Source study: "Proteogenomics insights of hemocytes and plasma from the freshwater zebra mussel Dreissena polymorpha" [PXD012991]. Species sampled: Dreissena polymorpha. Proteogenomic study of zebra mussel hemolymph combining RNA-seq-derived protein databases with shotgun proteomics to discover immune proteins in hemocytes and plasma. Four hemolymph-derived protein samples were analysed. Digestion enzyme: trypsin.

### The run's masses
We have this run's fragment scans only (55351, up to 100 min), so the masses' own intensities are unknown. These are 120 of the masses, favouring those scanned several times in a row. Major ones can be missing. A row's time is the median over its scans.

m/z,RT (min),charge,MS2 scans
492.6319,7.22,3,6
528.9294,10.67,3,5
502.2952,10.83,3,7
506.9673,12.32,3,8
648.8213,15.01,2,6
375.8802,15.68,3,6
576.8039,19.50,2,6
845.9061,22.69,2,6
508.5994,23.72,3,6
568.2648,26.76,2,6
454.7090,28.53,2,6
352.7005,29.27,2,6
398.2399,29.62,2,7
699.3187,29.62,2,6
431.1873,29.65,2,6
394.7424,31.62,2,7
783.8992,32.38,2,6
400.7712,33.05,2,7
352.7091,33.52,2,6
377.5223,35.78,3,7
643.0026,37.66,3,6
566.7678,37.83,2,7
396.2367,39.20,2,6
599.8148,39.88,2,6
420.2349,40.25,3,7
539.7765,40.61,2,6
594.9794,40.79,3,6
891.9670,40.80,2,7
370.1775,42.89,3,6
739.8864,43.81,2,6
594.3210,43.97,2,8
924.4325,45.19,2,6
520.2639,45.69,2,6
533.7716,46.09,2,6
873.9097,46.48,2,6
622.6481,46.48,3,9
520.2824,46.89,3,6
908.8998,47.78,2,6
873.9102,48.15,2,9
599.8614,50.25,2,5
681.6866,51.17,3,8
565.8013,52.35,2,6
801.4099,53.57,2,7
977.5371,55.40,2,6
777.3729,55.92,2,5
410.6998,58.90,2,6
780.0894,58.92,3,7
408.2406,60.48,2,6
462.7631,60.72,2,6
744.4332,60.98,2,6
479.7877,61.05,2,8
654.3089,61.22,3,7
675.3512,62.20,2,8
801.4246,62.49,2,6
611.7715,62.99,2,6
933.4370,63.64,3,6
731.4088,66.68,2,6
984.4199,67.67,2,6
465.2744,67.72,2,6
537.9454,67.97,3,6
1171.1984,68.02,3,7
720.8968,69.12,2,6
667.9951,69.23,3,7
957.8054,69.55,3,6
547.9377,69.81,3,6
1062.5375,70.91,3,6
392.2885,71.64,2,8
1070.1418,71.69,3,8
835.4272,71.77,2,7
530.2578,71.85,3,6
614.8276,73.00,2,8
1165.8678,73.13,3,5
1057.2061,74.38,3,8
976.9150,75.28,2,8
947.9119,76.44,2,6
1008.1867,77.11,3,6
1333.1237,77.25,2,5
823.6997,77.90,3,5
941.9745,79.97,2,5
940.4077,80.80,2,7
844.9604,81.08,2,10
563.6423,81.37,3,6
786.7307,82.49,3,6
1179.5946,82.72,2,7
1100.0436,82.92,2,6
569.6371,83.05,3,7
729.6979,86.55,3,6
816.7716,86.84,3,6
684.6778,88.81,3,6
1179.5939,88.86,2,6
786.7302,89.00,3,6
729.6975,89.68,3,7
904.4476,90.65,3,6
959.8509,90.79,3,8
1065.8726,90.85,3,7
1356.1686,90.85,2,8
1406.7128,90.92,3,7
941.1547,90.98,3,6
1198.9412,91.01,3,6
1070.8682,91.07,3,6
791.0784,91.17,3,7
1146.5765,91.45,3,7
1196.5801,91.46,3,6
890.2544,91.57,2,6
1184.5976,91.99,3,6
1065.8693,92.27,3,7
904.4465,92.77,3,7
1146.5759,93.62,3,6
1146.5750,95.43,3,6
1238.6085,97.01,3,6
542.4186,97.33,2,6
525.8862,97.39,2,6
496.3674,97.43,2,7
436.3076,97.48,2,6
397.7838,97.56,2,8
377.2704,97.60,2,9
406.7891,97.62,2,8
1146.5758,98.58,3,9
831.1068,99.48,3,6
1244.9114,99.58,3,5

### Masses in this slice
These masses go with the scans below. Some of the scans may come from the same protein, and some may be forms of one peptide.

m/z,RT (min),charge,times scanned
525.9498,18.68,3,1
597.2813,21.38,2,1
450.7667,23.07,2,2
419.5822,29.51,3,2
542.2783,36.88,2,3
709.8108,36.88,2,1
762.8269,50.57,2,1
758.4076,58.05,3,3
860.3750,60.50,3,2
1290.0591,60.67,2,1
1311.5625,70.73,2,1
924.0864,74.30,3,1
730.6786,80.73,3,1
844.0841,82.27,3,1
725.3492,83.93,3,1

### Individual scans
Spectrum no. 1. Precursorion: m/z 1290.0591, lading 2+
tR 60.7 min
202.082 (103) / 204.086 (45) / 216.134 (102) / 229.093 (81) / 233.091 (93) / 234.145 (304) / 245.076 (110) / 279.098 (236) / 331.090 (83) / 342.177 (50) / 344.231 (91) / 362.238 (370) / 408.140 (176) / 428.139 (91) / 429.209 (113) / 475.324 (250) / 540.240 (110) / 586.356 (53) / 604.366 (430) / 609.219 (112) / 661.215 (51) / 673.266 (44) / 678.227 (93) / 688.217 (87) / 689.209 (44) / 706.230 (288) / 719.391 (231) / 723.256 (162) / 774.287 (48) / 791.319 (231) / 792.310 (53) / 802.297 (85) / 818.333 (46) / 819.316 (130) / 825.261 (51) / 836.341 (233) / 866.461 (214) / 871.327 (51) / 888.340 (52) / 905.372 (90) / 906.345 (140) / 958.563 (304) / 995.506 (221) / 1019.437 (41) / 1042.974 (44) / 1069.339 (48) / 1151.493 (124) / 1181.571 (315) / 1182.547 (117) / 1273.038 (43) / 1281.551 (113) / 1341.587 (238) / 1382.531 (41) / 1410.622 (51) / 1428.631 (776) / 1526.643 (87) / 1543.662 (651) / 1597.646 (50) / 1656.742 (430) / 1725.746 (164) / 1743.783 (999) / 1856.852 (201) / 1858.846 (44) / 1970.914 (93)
Labelled peaks: 202.082 is int. SN; 216.134 is y2-H2O; 229.093 is int. NN; 234.145 is y2; 245.076 is int. DE; 279.098 is b2; 342.177 is int. NNL; 344.231 is y3-H2O; 362.238 is y3; 408.140 is b3; 429.209 is int. SNNL; 475.324 is y4; 586.356 is y5-H2O; 604.366 is y5; 609.219 is b5; 706.230 is b6-NH3; 719.391 is y6; 723.256 is b6; 818.333 is b7-H2O; 819.316 is b7-NH3; 836.341 is b7; 866.461 is y7; 905.372 is b8-H2O; 906.345 is b8-NH3; 995.506 is y8; 1019.437 is b9-NH3; 1042.974 is y18^2; 1151.493 is b10; 1181.571 is y10; 1281.551 is precursor-NH3^2; 1341.587 is y11; 1410.622 is y12-H2O; 1428.631 is y12; 1526.643 is y13-NH3; 1543.662 is y13; 1656.742 is y14; 1725.746 is y15-H2O; 1743.783 is y15; 1856.852 is y16; 1970.914 is y17
First choice: YDESNNLSLDSC[Carbamidomethyl]GEEFDELKSK (0.99)
Source protein: Coactosin-like protein (DPMN_170267, A0A9D4DYX7)

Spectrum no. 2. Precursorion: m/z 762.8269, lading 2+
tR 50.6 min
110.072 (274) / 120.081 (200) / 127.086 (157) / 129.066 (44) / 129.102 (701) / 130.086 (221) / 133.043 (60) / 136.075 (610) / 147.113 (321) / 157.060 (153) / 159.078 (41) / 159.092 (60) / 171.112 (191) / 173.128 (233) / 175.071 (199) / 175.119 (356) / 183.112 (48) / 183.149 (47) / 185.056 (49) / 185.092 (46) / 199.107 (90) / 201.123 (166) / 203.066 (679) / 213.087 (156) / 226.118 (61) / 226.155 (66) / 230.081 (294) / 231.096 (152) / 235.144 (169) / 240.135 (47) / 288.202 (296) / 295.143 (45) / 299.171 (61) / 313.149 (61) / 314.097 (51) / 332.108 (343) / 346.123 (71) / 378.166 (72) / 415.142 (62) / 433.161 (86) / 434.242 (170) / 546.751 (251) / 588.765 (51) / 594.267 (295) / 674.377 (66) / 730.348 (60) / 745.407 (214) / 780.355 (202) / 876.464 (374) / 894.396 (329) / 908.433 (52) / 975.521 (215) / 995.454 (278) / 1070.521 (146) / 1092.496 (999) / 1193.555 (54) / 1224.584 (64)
Labelled peaks: 129.102 is y1-H2O; 130.086 is y1-NH3; 133.043 is imm(C(cam)); 147.113 is y1; 159.092 is imm(W); 171.112 is int. TP-CO; 175.071 is a2; 185.056 is b2-H2O; 199.107 is int. TP; 203.066 is b2; 213.087 is int. ET-H2O; 231.096 is int. ET; 295.143 is int. PTN-H2O; 313.149 is int. PTN; 314.097 is b3-H2O; 332.108 is b3; 346.123 is int. DET; 415.142 is b4-H2O; 433.161 is b4; 434.242 is y3; 546.751 is y8^2; 588.765 is y9-NH3^2; 594.267 is y4; 780.355 is y5; 894.396 is y6; 1092.496 is y8; 1193.555 is y9
First choice: SDETPTNWC[Carbamidomethyl]C[Propionamide]LK (0.75)
Source protein: Coactosin-like protein (DPMN_170267, A0A9D4DYX7), if the peptide is right

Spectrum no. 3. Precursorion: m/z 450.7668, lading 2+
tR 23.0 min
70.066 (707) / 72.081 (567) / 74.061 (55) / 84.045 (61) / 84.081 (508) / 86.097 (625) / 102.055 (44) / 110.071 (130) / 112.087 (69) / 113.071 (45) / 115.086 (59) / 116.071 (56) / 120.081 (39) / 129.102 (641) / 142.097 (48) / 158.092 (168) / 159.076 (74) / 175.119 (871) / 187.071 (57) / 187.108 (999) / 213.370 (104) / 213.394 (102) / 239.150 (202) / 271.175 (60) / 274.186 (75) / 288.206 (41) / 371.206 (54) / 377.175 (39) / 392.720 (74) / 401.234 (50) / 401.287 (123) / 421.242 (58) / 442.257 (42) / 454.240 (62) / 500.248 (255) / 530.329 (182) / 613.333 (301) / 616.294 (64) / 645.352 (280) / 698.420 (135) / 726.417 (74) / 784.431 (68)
Labelled peaks: 72.081 is imm(V); 84.045 is imm(E-H2O); 86.097 is imm(L/I); 102.055 is imm(E); 112.087 is imm(R-NH3); 158.092 is y1-NH3; 175.119 is y1; 239.150 is b2-NH3; 271.175 is y2-NH3; 288.206 is y2; 371.206 is b3; 392.720 is y6-NH3^2; 401.234 is y6^2; 401.287 is y3; 442.257 is precursor-NH3^2; 500.248 is b4; 530.329 is y4; 613.333 is b5; 645.352 is y5; 698.420 is a6; 726.417 is b6; 784.431 is y6-NH3
First choice: VRDELIR (0.99)
Source protein: Coactosin-like protein (DPMN_170267, A0A9D4DYX7)

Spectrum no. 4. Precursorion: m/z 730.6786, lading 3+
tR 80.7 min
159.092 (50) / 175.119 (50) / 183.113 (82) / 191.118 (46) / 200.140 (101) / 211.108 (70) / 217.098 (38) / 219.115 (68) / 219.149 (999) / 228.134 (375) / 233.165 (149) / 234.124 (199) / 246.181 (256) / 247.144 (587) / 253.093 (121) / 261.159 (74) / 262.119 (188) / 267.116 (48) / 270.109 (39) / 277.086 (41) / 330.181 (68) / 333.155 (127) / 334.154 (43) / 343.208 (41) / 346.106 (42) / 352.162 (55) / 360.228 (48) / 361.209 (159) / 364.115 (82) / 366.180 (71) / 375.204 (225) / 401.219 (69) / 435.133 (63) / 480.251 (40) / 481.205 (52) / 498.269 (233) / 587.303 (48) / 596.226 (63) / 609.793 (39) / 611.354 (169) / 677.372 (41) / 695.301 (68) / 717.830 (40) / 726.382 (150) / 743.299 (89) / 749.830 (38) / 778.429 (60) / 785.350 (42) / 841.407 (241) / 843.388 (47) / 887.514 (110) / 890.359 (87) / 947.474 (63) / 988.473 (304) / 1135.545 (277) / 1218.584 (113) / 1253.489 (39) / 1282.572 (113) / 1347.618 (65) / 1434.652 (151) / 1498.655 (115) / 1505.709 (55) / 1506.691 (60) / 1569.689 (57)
Labelled peaks: 191.118 is int. FA-CO; 200.140 is int. LN-CO; 219.115 is int. FA; 219.149 is a2; 228.134 is int. LN; 233.165 is int. FL-CO; 234.124 is int. NF-CO; 246.181 is y2; 247.144 is b2; 253.093 is int. HD; 261.159 is int. FL; 262.119 is int. NF; 277.086 is int. EM[Oxidation]; 333.155 is int. NFA; 346.106 is int. SEM[Oxidation]-H2O; 352.162 is int. HDV; 360.228 is b3; 361.209 is y3; 364.115 is int. SEM[Oxidation]; 366.180 is int. DLH; 375.204 is int. FLN; 481.205 is int. DDLH; 498.269 is y4; 611.354 is y5; 717.830 is y12-CH4SO^2; 726.382 is y6; 749.830 is y12^2; 785.350 is y13^2; 841.407 is y7; 988.473 is y8; 1135.545 is y9; 1218.584 is y10-CH4SO; 1282.572 is y10; 1347.618 is y11-CH4SO; 1434.652 is y12-CH4SO; 1498.655 is y12; 1569.689 is y13
First choice: VFLNFASEM[Oxidation]FFDDLHDVK (0.99)
Source protein: Coactosin-like protein (DPMN_170267, A0A9D4DYX7)

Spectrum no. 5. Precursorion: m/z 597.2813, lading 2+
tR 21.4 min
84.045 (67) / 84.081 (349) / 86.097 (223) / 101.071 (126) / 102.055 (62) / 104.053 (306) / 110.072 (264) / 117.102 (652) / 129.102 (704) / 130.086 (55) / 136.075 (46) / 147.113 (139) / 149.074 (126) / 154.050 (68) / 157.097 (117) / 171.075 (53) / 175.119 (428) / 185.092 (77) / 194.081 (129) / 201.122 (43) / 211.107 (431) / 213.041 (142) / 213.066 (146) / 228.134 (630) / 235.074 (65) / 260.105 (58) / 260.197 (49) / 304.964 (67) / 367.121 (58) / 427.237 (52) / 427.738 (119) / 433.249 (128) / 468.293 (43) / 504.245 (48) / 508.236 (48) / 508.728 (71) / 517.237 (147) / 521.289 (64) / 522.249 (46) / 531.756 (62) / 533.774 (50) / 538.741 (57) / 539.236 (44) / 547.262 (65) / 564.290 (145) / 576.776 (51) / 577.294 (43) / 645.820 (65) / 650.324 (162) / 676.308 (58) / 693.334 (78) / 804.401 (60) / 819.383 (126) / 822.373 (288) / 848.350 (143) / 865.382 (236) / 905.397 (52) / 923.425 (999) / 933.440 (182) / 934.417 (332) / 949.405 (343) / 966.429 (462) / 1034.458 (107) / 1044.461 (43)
Labelled peaks: 84.045 is imm(E-H2O); 101.071 is imm(Q); 102.055 is imm(E); 104.053 is imm(M); 175.119 is y1; 211.107 is b2-NH3; 228.134 is b2; 433.249 is y3; 538.741 is y9-H2O^2; 539.236 is y9-NH3^2; 547.262 is y4-NH3; 564.290 is y4; 676.308 is y5-NH3; 693.334 is y5; 848.350 is b8; 865.382 is y7; 949.405 is y8-NH3; 966.429 is y8
First choice: VQTGDEMSK[Carbamyl]R (0.90)
Source protein: Coactosin-like protein (DPMN_170267, A0A9D4DYX7)

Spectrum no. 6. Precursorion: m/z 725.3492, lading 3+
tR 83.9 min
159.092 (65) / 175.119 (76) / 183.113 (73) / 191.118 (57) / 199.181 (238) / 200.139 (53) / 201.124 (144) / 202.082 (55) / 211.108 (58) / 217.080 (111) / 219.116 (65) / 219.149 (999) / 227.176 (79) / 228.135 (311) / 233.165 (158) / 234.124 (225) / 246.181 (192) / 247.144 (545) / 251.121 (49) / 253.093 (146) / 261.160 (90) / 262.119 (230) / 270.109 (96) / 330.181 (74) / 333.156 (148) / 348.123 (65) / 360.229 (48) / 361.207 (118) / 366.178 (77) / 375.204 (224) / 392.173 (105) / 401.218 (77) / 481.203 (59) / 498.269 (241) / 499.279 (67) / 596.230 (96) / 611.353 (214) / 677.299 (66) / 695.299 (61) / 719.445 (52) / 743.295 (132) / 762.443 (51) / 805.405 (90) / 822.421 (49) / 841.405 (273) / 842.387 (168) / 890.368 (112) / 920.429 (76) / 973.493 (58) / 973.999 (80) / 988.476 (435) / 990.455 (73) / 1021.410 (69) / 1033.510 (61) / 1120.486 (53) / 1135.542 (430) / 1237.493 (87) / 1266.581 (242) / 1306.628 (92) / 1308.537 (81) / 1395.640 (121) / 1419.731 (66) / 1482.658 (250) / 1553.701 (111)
Against scan 4, the neutral mass is about 15.99 Da lighter. Shared peaks include scan 4's b3, y2, y3, y4, y5, y7, y8 and y9. Shifted by that mass: that scan's y10 to 1266.581, y12 to 1482.658, y13 to 1553.701.
Labelled peaks: 200.139 is int. LN-CO; 217.080 is int. SE; 219.149 is a2; 228.135 is int. LN; 233.165 is int. FL-CO; 234.124 is int. NF-CO; 246.181 is y2; 247.144 is b2; 253.093 is int. HD; 261.160 is int. FL; 262.119 is int. NF; 333.156 is int. NFA; 348.123 is int. SEM; 360.229 is b3; 361.207 is y3; 366.178 is int. DLH; 375.204 is int. FLN; 481.203 is int. DDLH; 498.269 is y4; 611.353 is y5; 841.405 is y7; 988.476 is y8; 1135.542 is y9; 1266.581 is y10; 1395.640 is y11; 1482.658 is y12; 1553.701 is y13
First choice: VFLNFASEMFFDDLHDVK (0.99)
Source protein: Coactosin-like protein (DPMN_170267, A0A9D4DYX7)

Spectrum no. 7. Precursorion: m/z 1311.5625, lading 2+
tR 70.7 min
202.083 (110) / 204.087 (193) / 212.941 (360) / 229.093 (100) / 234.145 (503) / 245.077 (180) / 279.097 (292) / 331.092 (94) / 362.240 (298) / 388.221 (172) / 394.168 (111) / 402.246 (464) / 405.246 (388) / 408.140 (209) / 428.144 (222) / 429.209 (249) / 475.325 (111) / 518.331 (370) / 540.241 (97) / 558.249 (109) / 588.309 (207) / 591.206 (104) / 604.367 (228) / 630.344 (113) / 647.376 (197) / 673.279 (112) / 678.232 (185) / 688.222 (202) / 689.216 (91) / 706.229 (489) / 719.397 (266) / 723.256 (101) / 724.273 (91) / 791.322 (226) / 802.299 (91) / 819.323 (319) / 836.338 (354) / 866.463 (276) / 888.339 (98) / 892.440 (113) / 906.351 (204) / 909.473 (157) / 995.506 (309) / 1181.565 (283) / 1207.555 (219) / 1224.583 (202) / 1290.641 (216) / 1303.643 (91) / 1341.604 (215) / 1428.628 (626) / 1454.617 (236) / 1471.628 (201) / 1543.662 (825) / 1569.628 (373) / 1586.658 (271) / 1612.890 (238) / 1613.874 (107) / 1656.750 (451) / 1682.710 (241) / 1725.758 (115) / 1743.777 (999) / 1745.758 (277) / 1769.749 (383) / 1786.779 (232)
Labelled peaks: no ion series assigned
First choice: unidentified

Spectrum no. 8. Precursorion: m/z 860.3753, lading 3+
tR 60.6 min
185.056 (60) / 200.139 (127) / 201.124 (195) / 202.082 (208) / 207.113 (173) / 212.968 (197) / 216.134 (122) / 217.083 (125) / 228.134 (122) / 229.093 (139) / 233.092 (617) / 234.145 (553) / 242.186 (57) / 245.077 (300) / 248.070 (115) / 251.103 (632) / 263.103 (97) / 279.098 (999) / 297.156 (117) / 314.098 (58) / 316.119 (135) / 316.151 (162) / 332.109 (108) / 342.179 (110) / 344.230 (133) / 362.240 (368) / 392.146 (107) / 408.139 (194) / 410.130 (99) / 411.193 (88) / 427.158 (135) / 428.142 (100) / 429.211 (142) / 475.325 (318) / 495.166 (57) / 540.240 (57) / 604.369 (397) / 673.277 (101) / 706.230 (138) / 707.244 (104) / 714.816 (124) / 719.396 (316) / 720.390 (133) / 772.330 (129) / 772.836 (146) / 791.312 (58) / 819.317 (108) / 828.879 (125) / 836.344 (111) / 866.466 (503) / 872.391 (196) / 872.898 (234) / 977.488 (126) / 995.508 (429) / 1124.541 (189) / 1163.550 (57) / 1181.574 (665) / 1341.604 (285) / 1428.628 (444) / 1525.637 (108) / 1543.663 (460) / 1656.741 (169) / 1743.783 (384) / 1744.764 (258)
The same neutral mass as scan 1, in a different charge state and at about the same time. Recurring here: that scan's y7, y8, y10, y11, y12, y13, y14 and y15.
Labelled peaks: 200.139 is int. NL-CO; 201.124 is int. LS; 202.082 is int. SN; 216.134 is y2-H2O; 217.083 is int. ES; 228.134 is int. NL; 229.093 is int. NN; 234.145 is y2; 242.186 is int. LK; 245.077 is int. DE; 248.070 is int. SC[Carbamidomethyl]; 251.103 is a2; 263.103 is int. FD; 279.098 is b2; 314.098 is int. DES-H2O; 316.151 is int. SLD; 332.109 is int. DES; 342.179 is int. NNL; 344.230 is y3-H2O; 362.240 is y3; 392.146 is int. EFD; 408.139 is b3; 429.211 is int. SNNL; 475.325 is y4; 495.166 is b4; 604.369 is y5; 706.230 is b6-NH3; 714.816 is y12^2; 719.396 is y6; 772.330 is y13^2; 772.836 is y13^2 M+1; 819.317 is b7-NH3; 828.879 is y14^2; 836.344 is b7; 866.466 is y7; 872.391 is y15^2; 872.898 is y15^2 M+1; 977.488 is y8-H2O; 995.508 is y8; 1124.541 is y9; 1163.550 is y10-H2O; 1181.574 is y10; 1341.604 is y11; 1428.628 is y12; 1525.637 is y13-H2O; 1543.663 is y13; 1656.741 is y14; 1743.783 is y15
First choice: YDESNNLSLDSC[Carbamidomethyl]GEEFDELKSK (0.99)
Source protein: Coactosin-like protein (DPMN_170267, A0A9D4DYX7)

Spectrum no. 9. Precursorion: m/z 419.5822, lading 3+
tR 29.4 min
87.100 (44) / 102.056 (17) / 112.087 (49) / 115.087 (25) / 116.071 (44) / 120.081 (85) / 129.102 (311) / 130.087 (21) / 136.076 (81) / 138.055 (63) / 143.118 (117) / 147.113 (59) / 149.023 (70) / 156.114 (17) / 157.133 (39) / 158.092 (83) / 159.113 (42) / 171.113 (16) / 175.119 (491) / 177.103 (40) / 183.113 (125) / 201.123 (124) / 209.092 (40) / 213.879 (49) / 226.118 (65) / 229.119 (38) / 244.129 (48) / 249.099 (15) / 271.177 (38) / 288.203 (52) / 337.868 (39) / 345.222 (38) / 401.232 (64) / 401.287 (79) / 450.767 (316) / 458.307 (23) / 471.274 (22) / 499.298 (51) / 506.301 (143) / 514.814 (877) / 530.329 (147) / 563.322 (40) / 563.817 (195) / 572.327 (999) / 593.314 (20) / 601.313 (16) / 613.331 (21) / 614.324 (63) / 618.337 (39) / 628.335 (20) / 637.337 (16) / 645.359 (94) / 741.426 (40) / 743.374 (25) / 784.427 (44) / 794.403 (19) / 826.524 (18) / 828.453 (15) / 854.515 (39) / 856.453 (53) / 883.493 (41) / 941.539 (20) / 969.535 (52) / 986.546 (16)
Relative to scan 3, the neutral mass is about 356.21 Da heavier. Recurring here: scan 3's y1, y2, y3, y4, y5 and y6^2. Shifted by that mass: scan 3's b4 to 856.453 (b7 here), b5 to 969.535 (b8 here).
Labelled peaks: 102.056 is imm(E); 112.087 is imm(R-NH3); 158.092 is y1-NH3; 175.119 is y1; 201.123 is a2; 229.119 is b2; 244.129 is int. DK; 271.177 is y2-NH3; 288.203 is y2; 401.232 is y6^2; 401.287 is y3; 450.767 is y7^2; 499.298 is int. DKVR; 506.301 is y8-NH3^2; 514.814 is y8^2; 530.329 is y4; 563.322 is y9-H2O^2; 563.817 is y9-NH3^2; 572.327 is y9^2; 628.335 is y5-NH3; 645.359 is y5; 784.427 is y6-NH3; 828.453 is a7; 856.453 is b7; 883.493 is y7-NH3; 941.539 is a8; 969.535 is b8
First choice: LDKVRDELIR (0.99)
Source protein: Coactosin-like protein (DPMN_170267, A0A9D4DYX7)

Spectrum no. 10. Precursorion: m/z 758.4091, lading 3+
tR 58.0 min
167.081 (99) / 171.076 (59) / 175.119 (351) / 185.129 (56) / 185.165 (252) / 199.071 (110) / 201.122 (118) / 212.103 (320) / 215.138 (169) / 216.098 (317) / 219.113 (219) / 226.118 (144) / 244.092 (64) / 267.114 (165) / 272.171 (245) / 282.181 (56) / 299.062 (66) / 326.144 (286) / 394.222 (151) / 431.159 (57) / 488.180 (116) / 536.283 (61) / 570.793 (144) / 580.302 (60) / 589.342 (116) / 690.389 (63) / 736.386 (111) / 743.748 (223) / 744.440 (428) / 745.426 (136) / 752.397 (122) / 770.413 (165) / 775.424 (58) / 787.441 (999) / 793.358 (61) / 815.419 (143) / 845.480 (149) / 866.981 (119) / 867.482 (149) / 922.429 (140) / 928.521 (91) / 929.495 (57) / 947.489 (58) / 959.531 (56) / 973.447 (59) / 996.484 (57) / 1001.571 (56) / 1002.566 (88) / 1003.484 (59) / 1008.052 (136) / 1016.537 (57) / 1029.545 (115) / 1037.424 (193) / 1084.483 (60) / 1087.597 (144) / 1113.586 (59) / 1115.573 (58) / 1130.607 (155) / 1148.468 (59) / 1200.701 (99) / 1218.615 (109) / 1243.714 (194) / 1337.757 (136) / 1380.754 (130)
Labelled peaks: 175.119 is y1; 199.071 is b2-NH3; 216.098 is b2; 282.181 is int. PAL; 326.144 is int. NPN; 394.222 is y7^2; 589.342 is y5; 690.389 is y6; 752.397 is precursor-H2O^3; 770.413 is y7-NH3; 787.441 is y7; 866.981 is y16^2; 867.482 is y16^2 M+1; 1001.571 is y9; 1029.545 is y19^2; 1113.586 is y10-NH3; 1130.607 is y10; 1243.714 is y11; 1380.754 is y12
First choice: TNPNNPALAHLETIPTSVGK[Carbamyl]R (0.75)
Source protein: Delta(14)-sterol reductase (DPMN_089177, A0A9D4QYK9), if the peptide is right

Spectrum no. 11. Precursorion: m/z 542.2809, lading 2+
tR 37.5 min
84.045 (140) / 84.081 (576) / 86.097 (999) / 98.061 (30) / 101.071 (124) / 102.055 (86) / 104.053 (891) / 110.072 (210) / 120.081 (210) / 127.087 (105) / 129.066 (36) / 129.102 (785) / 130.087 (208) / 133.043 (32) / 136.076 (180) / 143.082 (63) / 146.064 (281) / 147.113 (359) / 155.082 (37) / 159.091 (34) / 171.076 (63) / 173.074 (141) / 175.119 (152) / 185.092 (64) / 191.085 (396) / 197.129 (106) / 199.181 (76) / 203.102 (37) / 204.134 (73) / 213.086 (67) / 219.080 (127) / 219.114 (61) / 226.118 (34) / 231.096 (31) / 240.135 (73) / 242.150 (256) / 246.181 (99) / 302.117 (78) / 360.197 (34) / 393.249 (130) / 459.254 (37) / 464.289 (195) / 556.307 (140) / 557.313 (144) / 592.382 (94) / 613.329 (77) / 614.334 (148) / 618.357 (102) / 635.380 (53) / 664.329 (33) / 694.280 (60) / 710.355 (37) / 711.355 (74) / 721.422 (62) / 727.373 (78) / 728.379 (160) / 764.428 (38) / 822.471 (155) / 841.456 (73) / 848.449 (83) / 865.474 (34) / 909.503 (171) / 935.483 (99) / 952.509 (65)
Labelled peaks: 84.045 is imm(E-H2O); 84.081 is imm(K-NH3); 102.055 is imm(E); 104.053 is imm(M); 120.081 is imm(F); 129.102 is y1-H2O; 130.087 is y1-NH3; 147.113 is y1; 191.085 is a2; 219.080 is b2; 246.181 is y2; 302.117 is b3-H2O; 393.249 is y3; 464.289 is y4; 618.357 is y5-NH3; 635.380 is y5; 764.428 is y6; 848.449 is y7-NH3; 865.474 is y7; 935.483 is y8-NH3; 952.509 is y8
First choice: MSTEK[Carbamyl]AFVK (0.90)
Source protein: Coactosin-like protein (DPMN_170267, A0A9D4DYX7)

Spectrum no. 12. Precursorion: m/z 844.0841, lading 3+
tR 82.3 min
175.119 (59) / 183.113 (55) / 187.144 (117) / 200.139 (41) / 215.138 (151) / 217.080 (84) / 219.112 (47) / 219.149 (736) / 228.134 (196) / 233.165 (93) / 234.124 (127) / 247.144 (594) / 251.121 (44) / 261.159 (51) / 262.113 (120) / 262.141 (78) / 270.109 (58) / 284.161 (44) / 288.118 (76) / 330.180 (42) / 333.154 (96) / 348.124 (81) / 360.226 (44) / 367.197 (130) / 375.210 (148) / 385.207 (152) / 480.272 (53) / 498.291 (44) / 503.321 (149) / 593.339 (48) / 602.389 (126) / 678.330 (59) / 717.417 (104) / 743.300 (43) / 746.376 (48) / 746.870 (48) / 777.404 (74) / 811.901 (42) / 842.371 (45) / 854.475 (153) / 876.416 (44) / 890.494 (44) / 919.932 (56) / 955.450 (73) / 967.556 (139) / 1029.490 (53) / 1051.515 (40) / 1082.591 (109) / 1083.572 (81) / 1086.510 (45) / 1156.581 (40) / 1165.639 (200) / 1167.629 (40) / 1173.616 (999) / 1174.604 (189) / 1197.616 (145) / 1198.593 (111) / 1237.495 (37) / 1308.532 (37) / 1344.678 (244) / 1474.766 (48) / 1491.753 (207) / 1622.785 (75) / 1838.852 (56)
Against scan 6, this peptide measures about 356.20 Da heavier. The peaks in common include that scan's b2 and b3. Shifted by that mass: scan 6's y2 to 602.389 (y5 here), y3 to 717.417 (y6 here), y4 to 854.475 (y7 here), y5 to 967.556 (y8 here), y7 to 1197.616 (y10 here).
Labelled peaks: 200.139 is int. LN-CO; 217.080 is int. SE; 219.112 is int. FA; 219.149 is a2; 228.134 is int. LN; 233.165 is int. FL-CO; 247.144 is b2; 261.159 is int. FL; 262.141 is y2; 270.109 is int. ASE-H2O; 288.118 is int. ASE; 333.154 is int. NFA; 348.124 is int. SEM; 360.226 is b3; 503.321 is y4; 602.389 is y5; 717.417 is y6; 746.376 is y12^2; 811.901 is y13^2; 854.475 is y7; 876.416 is y14^2; 919.932 is y15^2; 955.450 is y16^2; 967.556 is y8; 1082.591 is y9; 1197.616 is y10; 1344.678 is y11; 1491.753 is y12; 1622.785 is y13; 1838.852 is y15
First choice: VFLNFASEMFFDDLHDVKLDK (0.99)
Source protein: Coactosin-like protein (DPMN_170267, A0A9D4DYX7)

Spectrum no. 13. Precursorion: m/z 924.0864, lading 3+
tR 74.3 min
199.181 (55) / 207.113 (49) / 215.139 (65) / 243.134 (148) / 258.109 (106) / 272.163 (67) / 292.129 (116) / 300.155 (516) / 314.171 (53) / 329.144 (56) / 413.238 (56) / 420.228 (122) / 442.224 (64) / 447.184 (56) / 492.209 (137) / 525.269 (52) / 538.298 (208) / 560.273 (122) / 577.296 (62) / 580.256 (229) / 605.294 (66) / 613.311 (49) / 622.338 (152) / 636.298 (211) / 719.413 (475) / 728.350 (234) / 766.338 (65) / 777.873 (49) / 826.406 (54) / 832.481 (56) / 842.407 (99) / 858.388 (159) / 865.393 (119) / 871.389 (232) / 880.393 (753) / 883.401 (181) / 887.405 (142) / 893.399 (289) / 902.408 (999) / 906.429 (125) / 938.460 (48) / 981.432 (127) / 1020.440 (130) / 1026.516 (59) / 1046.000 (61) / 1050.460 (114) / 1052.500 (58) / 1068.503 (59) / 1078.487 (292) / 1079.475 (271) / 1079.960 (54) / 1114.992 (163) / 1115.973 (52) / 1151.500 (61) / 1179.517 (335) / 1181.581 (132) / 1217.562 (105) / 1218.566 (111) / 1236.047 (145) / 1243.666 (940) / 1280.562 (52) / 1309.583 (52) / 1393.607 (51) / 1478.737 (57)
Labelled peaks: 272.163 is a3; 300.155 is b3; 314.171 is int. IEA; 329.144 is int. NDV; 413.238 is b4; 420.228 is y3; 492.209 is int. YNDV; 580.256 is y4; 613.311 is b6; 766.338 is y5; 880.393 is y6; 883.401 is y14^2; 981.432 is y7; 1078.487 is y8; 1079.475 is y17^2; 1114.992 is y18^2; 1179.517 is y9; 1236.047 is y20^2
First choice: DAIIEAYNDVRSDETPTNWC[Carbamidomethyl]C[Carbamidomethyl]LK (0.99)
Source protein: Coactosin-like protein (DPMN_170267, A0A9D4DYX7)

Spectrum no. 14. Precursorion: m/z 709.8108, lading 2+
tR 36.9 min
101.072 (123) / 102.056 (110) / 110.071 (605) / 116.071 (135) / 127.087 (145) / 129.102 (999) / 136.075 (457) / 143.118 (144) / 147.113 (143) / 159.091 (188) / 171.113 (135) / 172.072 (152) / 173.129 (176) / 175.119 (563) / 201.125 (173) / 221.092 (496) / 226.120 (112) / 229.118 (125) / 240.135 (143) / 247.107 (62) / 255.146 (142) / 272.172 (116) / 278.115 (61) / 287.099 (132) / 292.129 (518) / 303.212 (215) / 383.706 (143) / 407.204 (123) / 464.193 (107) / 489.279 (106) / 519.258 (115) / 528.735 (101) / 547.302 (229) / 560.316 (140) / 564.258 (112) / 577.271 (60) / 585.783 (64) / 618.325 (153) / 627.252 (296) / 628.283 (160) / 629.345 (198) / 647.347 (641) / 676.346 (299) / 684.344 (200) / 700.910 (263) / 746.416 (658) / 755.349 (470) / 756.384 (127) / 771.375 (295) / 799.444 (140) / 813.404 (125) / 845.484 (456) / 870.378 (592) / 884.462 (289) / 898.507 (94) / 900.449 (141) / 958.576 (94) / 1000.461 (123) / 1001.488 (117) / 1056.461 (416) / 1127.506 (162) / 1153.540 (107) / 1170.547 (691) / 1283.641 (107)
Labelled peaks: 102.056 is imm(E); 136.075 is imm(Y); 159.091 is imm(W); 175.119 is y1; 221.092 is b2; 292.129 is b3; 464.193 is y3; 528.735 is y7^2; 564.258 is y8^2; 627.252 is y4; 628.283 is y10^2; 755.349 is y5; 870.378 is y6; 1056.461 is y7; 1127.506 is y8
First choice: YGAAWDKYC[Carbamidomethyl]ER (0.99)
Source protein: Delta(14)-sterol reductase (DPMN_089177, A0A9D4QYK9)

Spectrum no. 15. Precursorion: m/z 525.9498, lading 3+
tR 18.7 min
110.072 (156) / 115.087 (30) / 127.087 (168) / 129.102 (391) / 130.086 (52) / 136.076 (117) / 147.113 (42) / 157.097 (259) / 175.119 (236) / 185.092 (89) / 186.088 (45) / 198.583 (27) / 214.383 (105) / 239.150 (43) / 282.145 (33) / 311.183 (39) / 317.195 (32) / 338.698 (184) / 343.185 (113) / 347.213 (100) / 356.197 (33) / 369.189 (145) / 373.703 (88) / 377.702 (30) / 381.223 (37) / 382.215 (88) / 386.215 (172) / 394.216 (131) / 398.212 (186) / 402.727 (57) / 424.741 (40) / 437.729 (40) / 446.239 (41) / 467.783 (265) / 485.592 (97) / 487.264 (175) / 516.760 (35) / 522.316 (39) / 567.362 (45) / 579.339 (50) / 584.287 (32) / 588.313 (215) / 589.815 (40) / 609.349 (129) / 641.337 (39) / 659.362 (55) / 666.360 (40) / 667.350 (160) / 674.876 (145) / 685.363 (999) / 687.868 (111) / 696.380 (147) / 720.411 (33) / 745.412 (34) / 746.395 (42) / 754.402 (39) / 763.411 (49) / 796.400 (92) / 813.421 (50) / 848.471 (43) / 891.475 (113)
Labelled peaks: 157.097 is a2; 175.119 is y1; 185.092 is b2; 311.183 is int. PGR; 343.185 is y6^2; 369.189 is y3-NH3; 373.703 is b7-NH3^2; 382.215 is b7^2; 386.215 is y3; 398.212 is b4; 437.729 is b8-NH3^2; 446.239 is b8^2; 487.264 is y4; 522.316 is int. RPPK[Carbamyl]; 588.313 is y5; 589.815 is y10^2; 659.362 is y11-NH3^2; 667.350 is y6-H2O; 685.363 is y6; 687.868 is y12-NH3^2; 696.380 is y12^2; 745.412 is b7-H2O; 746.395 is b7-NH3; 763.411 is b7; 796.400 is y7-NH3; 813.421 is y7; 891.475 is b8
First choice: SPGRPPK[Carbamyl]QPTTPNR (0.90)
Source protein: Delta(14)-sterol reductase (DPMN_089177, A0A9D4QYK9)

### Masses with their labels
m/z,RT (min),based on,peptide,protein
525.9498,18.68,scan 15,SPGRPPK[Carbamyl]QPTTPNR,Delta(14)-sterol reductase (A0A9D4QYK9)
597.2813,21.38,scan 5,VQTGDEMSK[Carbamyl]R,Coactosin-like protein (A0A9D4DYX7)
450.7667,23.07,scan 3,VRDELIR,Coactosin-like protein (A0A9D4DYX7)
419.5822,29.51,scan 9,LDKVRDELIR,Coactosin-like protein (A0A9D4DYX7)
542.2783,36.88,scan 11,MSTEK[Carbamyl]AFVK,Coactosin-like protein (A0A9D4DYX7)
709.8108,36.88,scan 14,YGAAWDKYC[Carbamidomethyl]ER,Delta(14)-sterol reductase (A0A9D4QYK9)
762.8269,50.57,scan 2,SDETPTNWC[Carbamidomethyl]C[Propionamide]LK (uncertain),"Coactosin-like protein (A0A9D4DYX7), if the peptide is right"
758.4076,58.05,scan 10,TNPNNPALAHLETIPTSVGK[Carbamyl]R (uncertain),"Delta(14)-sterol reductase (A0A9D4QYK9), if the peptide is right"
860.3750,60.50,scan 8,YDESNNLSLDSC[Carbamidomethyl]GEEFDELKSK,Coactosin-like protein (A0A9D4DYX7)
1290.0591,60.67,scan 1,YDESNNLSLDSC[Carbamidomethyl]GEEFDELKSK,Coactosin-like protein (A0A9D4DYX7)
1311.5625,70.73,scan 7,unlabelled,-
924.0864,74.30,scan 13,DAIIEAYNDVRSDETPTNWC[Carbamidomethyl]C[Carbamidomethyl]LK,Coactosin-like protein (A0A9D4DYX7)
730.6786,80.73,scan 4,VFLNFASEM[Oxidation]FFDDLHDVK,Coactosin-like protein (A0A9D4DYX7)
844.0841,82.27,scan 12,VFLNFASEMFFDDLHDVKLDK,Coactosin-like protein (A0A9D4DYX7)
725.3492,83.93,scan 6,VFLNFASEMFFDDLHDVK,Coactosin-like protein (A0A9D4DYX7)

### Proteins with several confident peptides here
- Scans 1, 3, 4, 5, 6, 8, 9, 11, 12 and 13: 8 peptides of Coactosin-like protein (DPMN_170267, A0A9D4DYX7). These scans cover residues 8-52, 65-74, 95-103 and 105-132 of its 143 residues. Scan 2 may belong here too.
- Scans 14 and 15: 2 peptides of Delta(14)-sterol reductase (DPMN_089177, A0A9D4QYK9). These scans cover residues 44-57 and 506-516 of its 526 residues. Scan 10 may belong here too.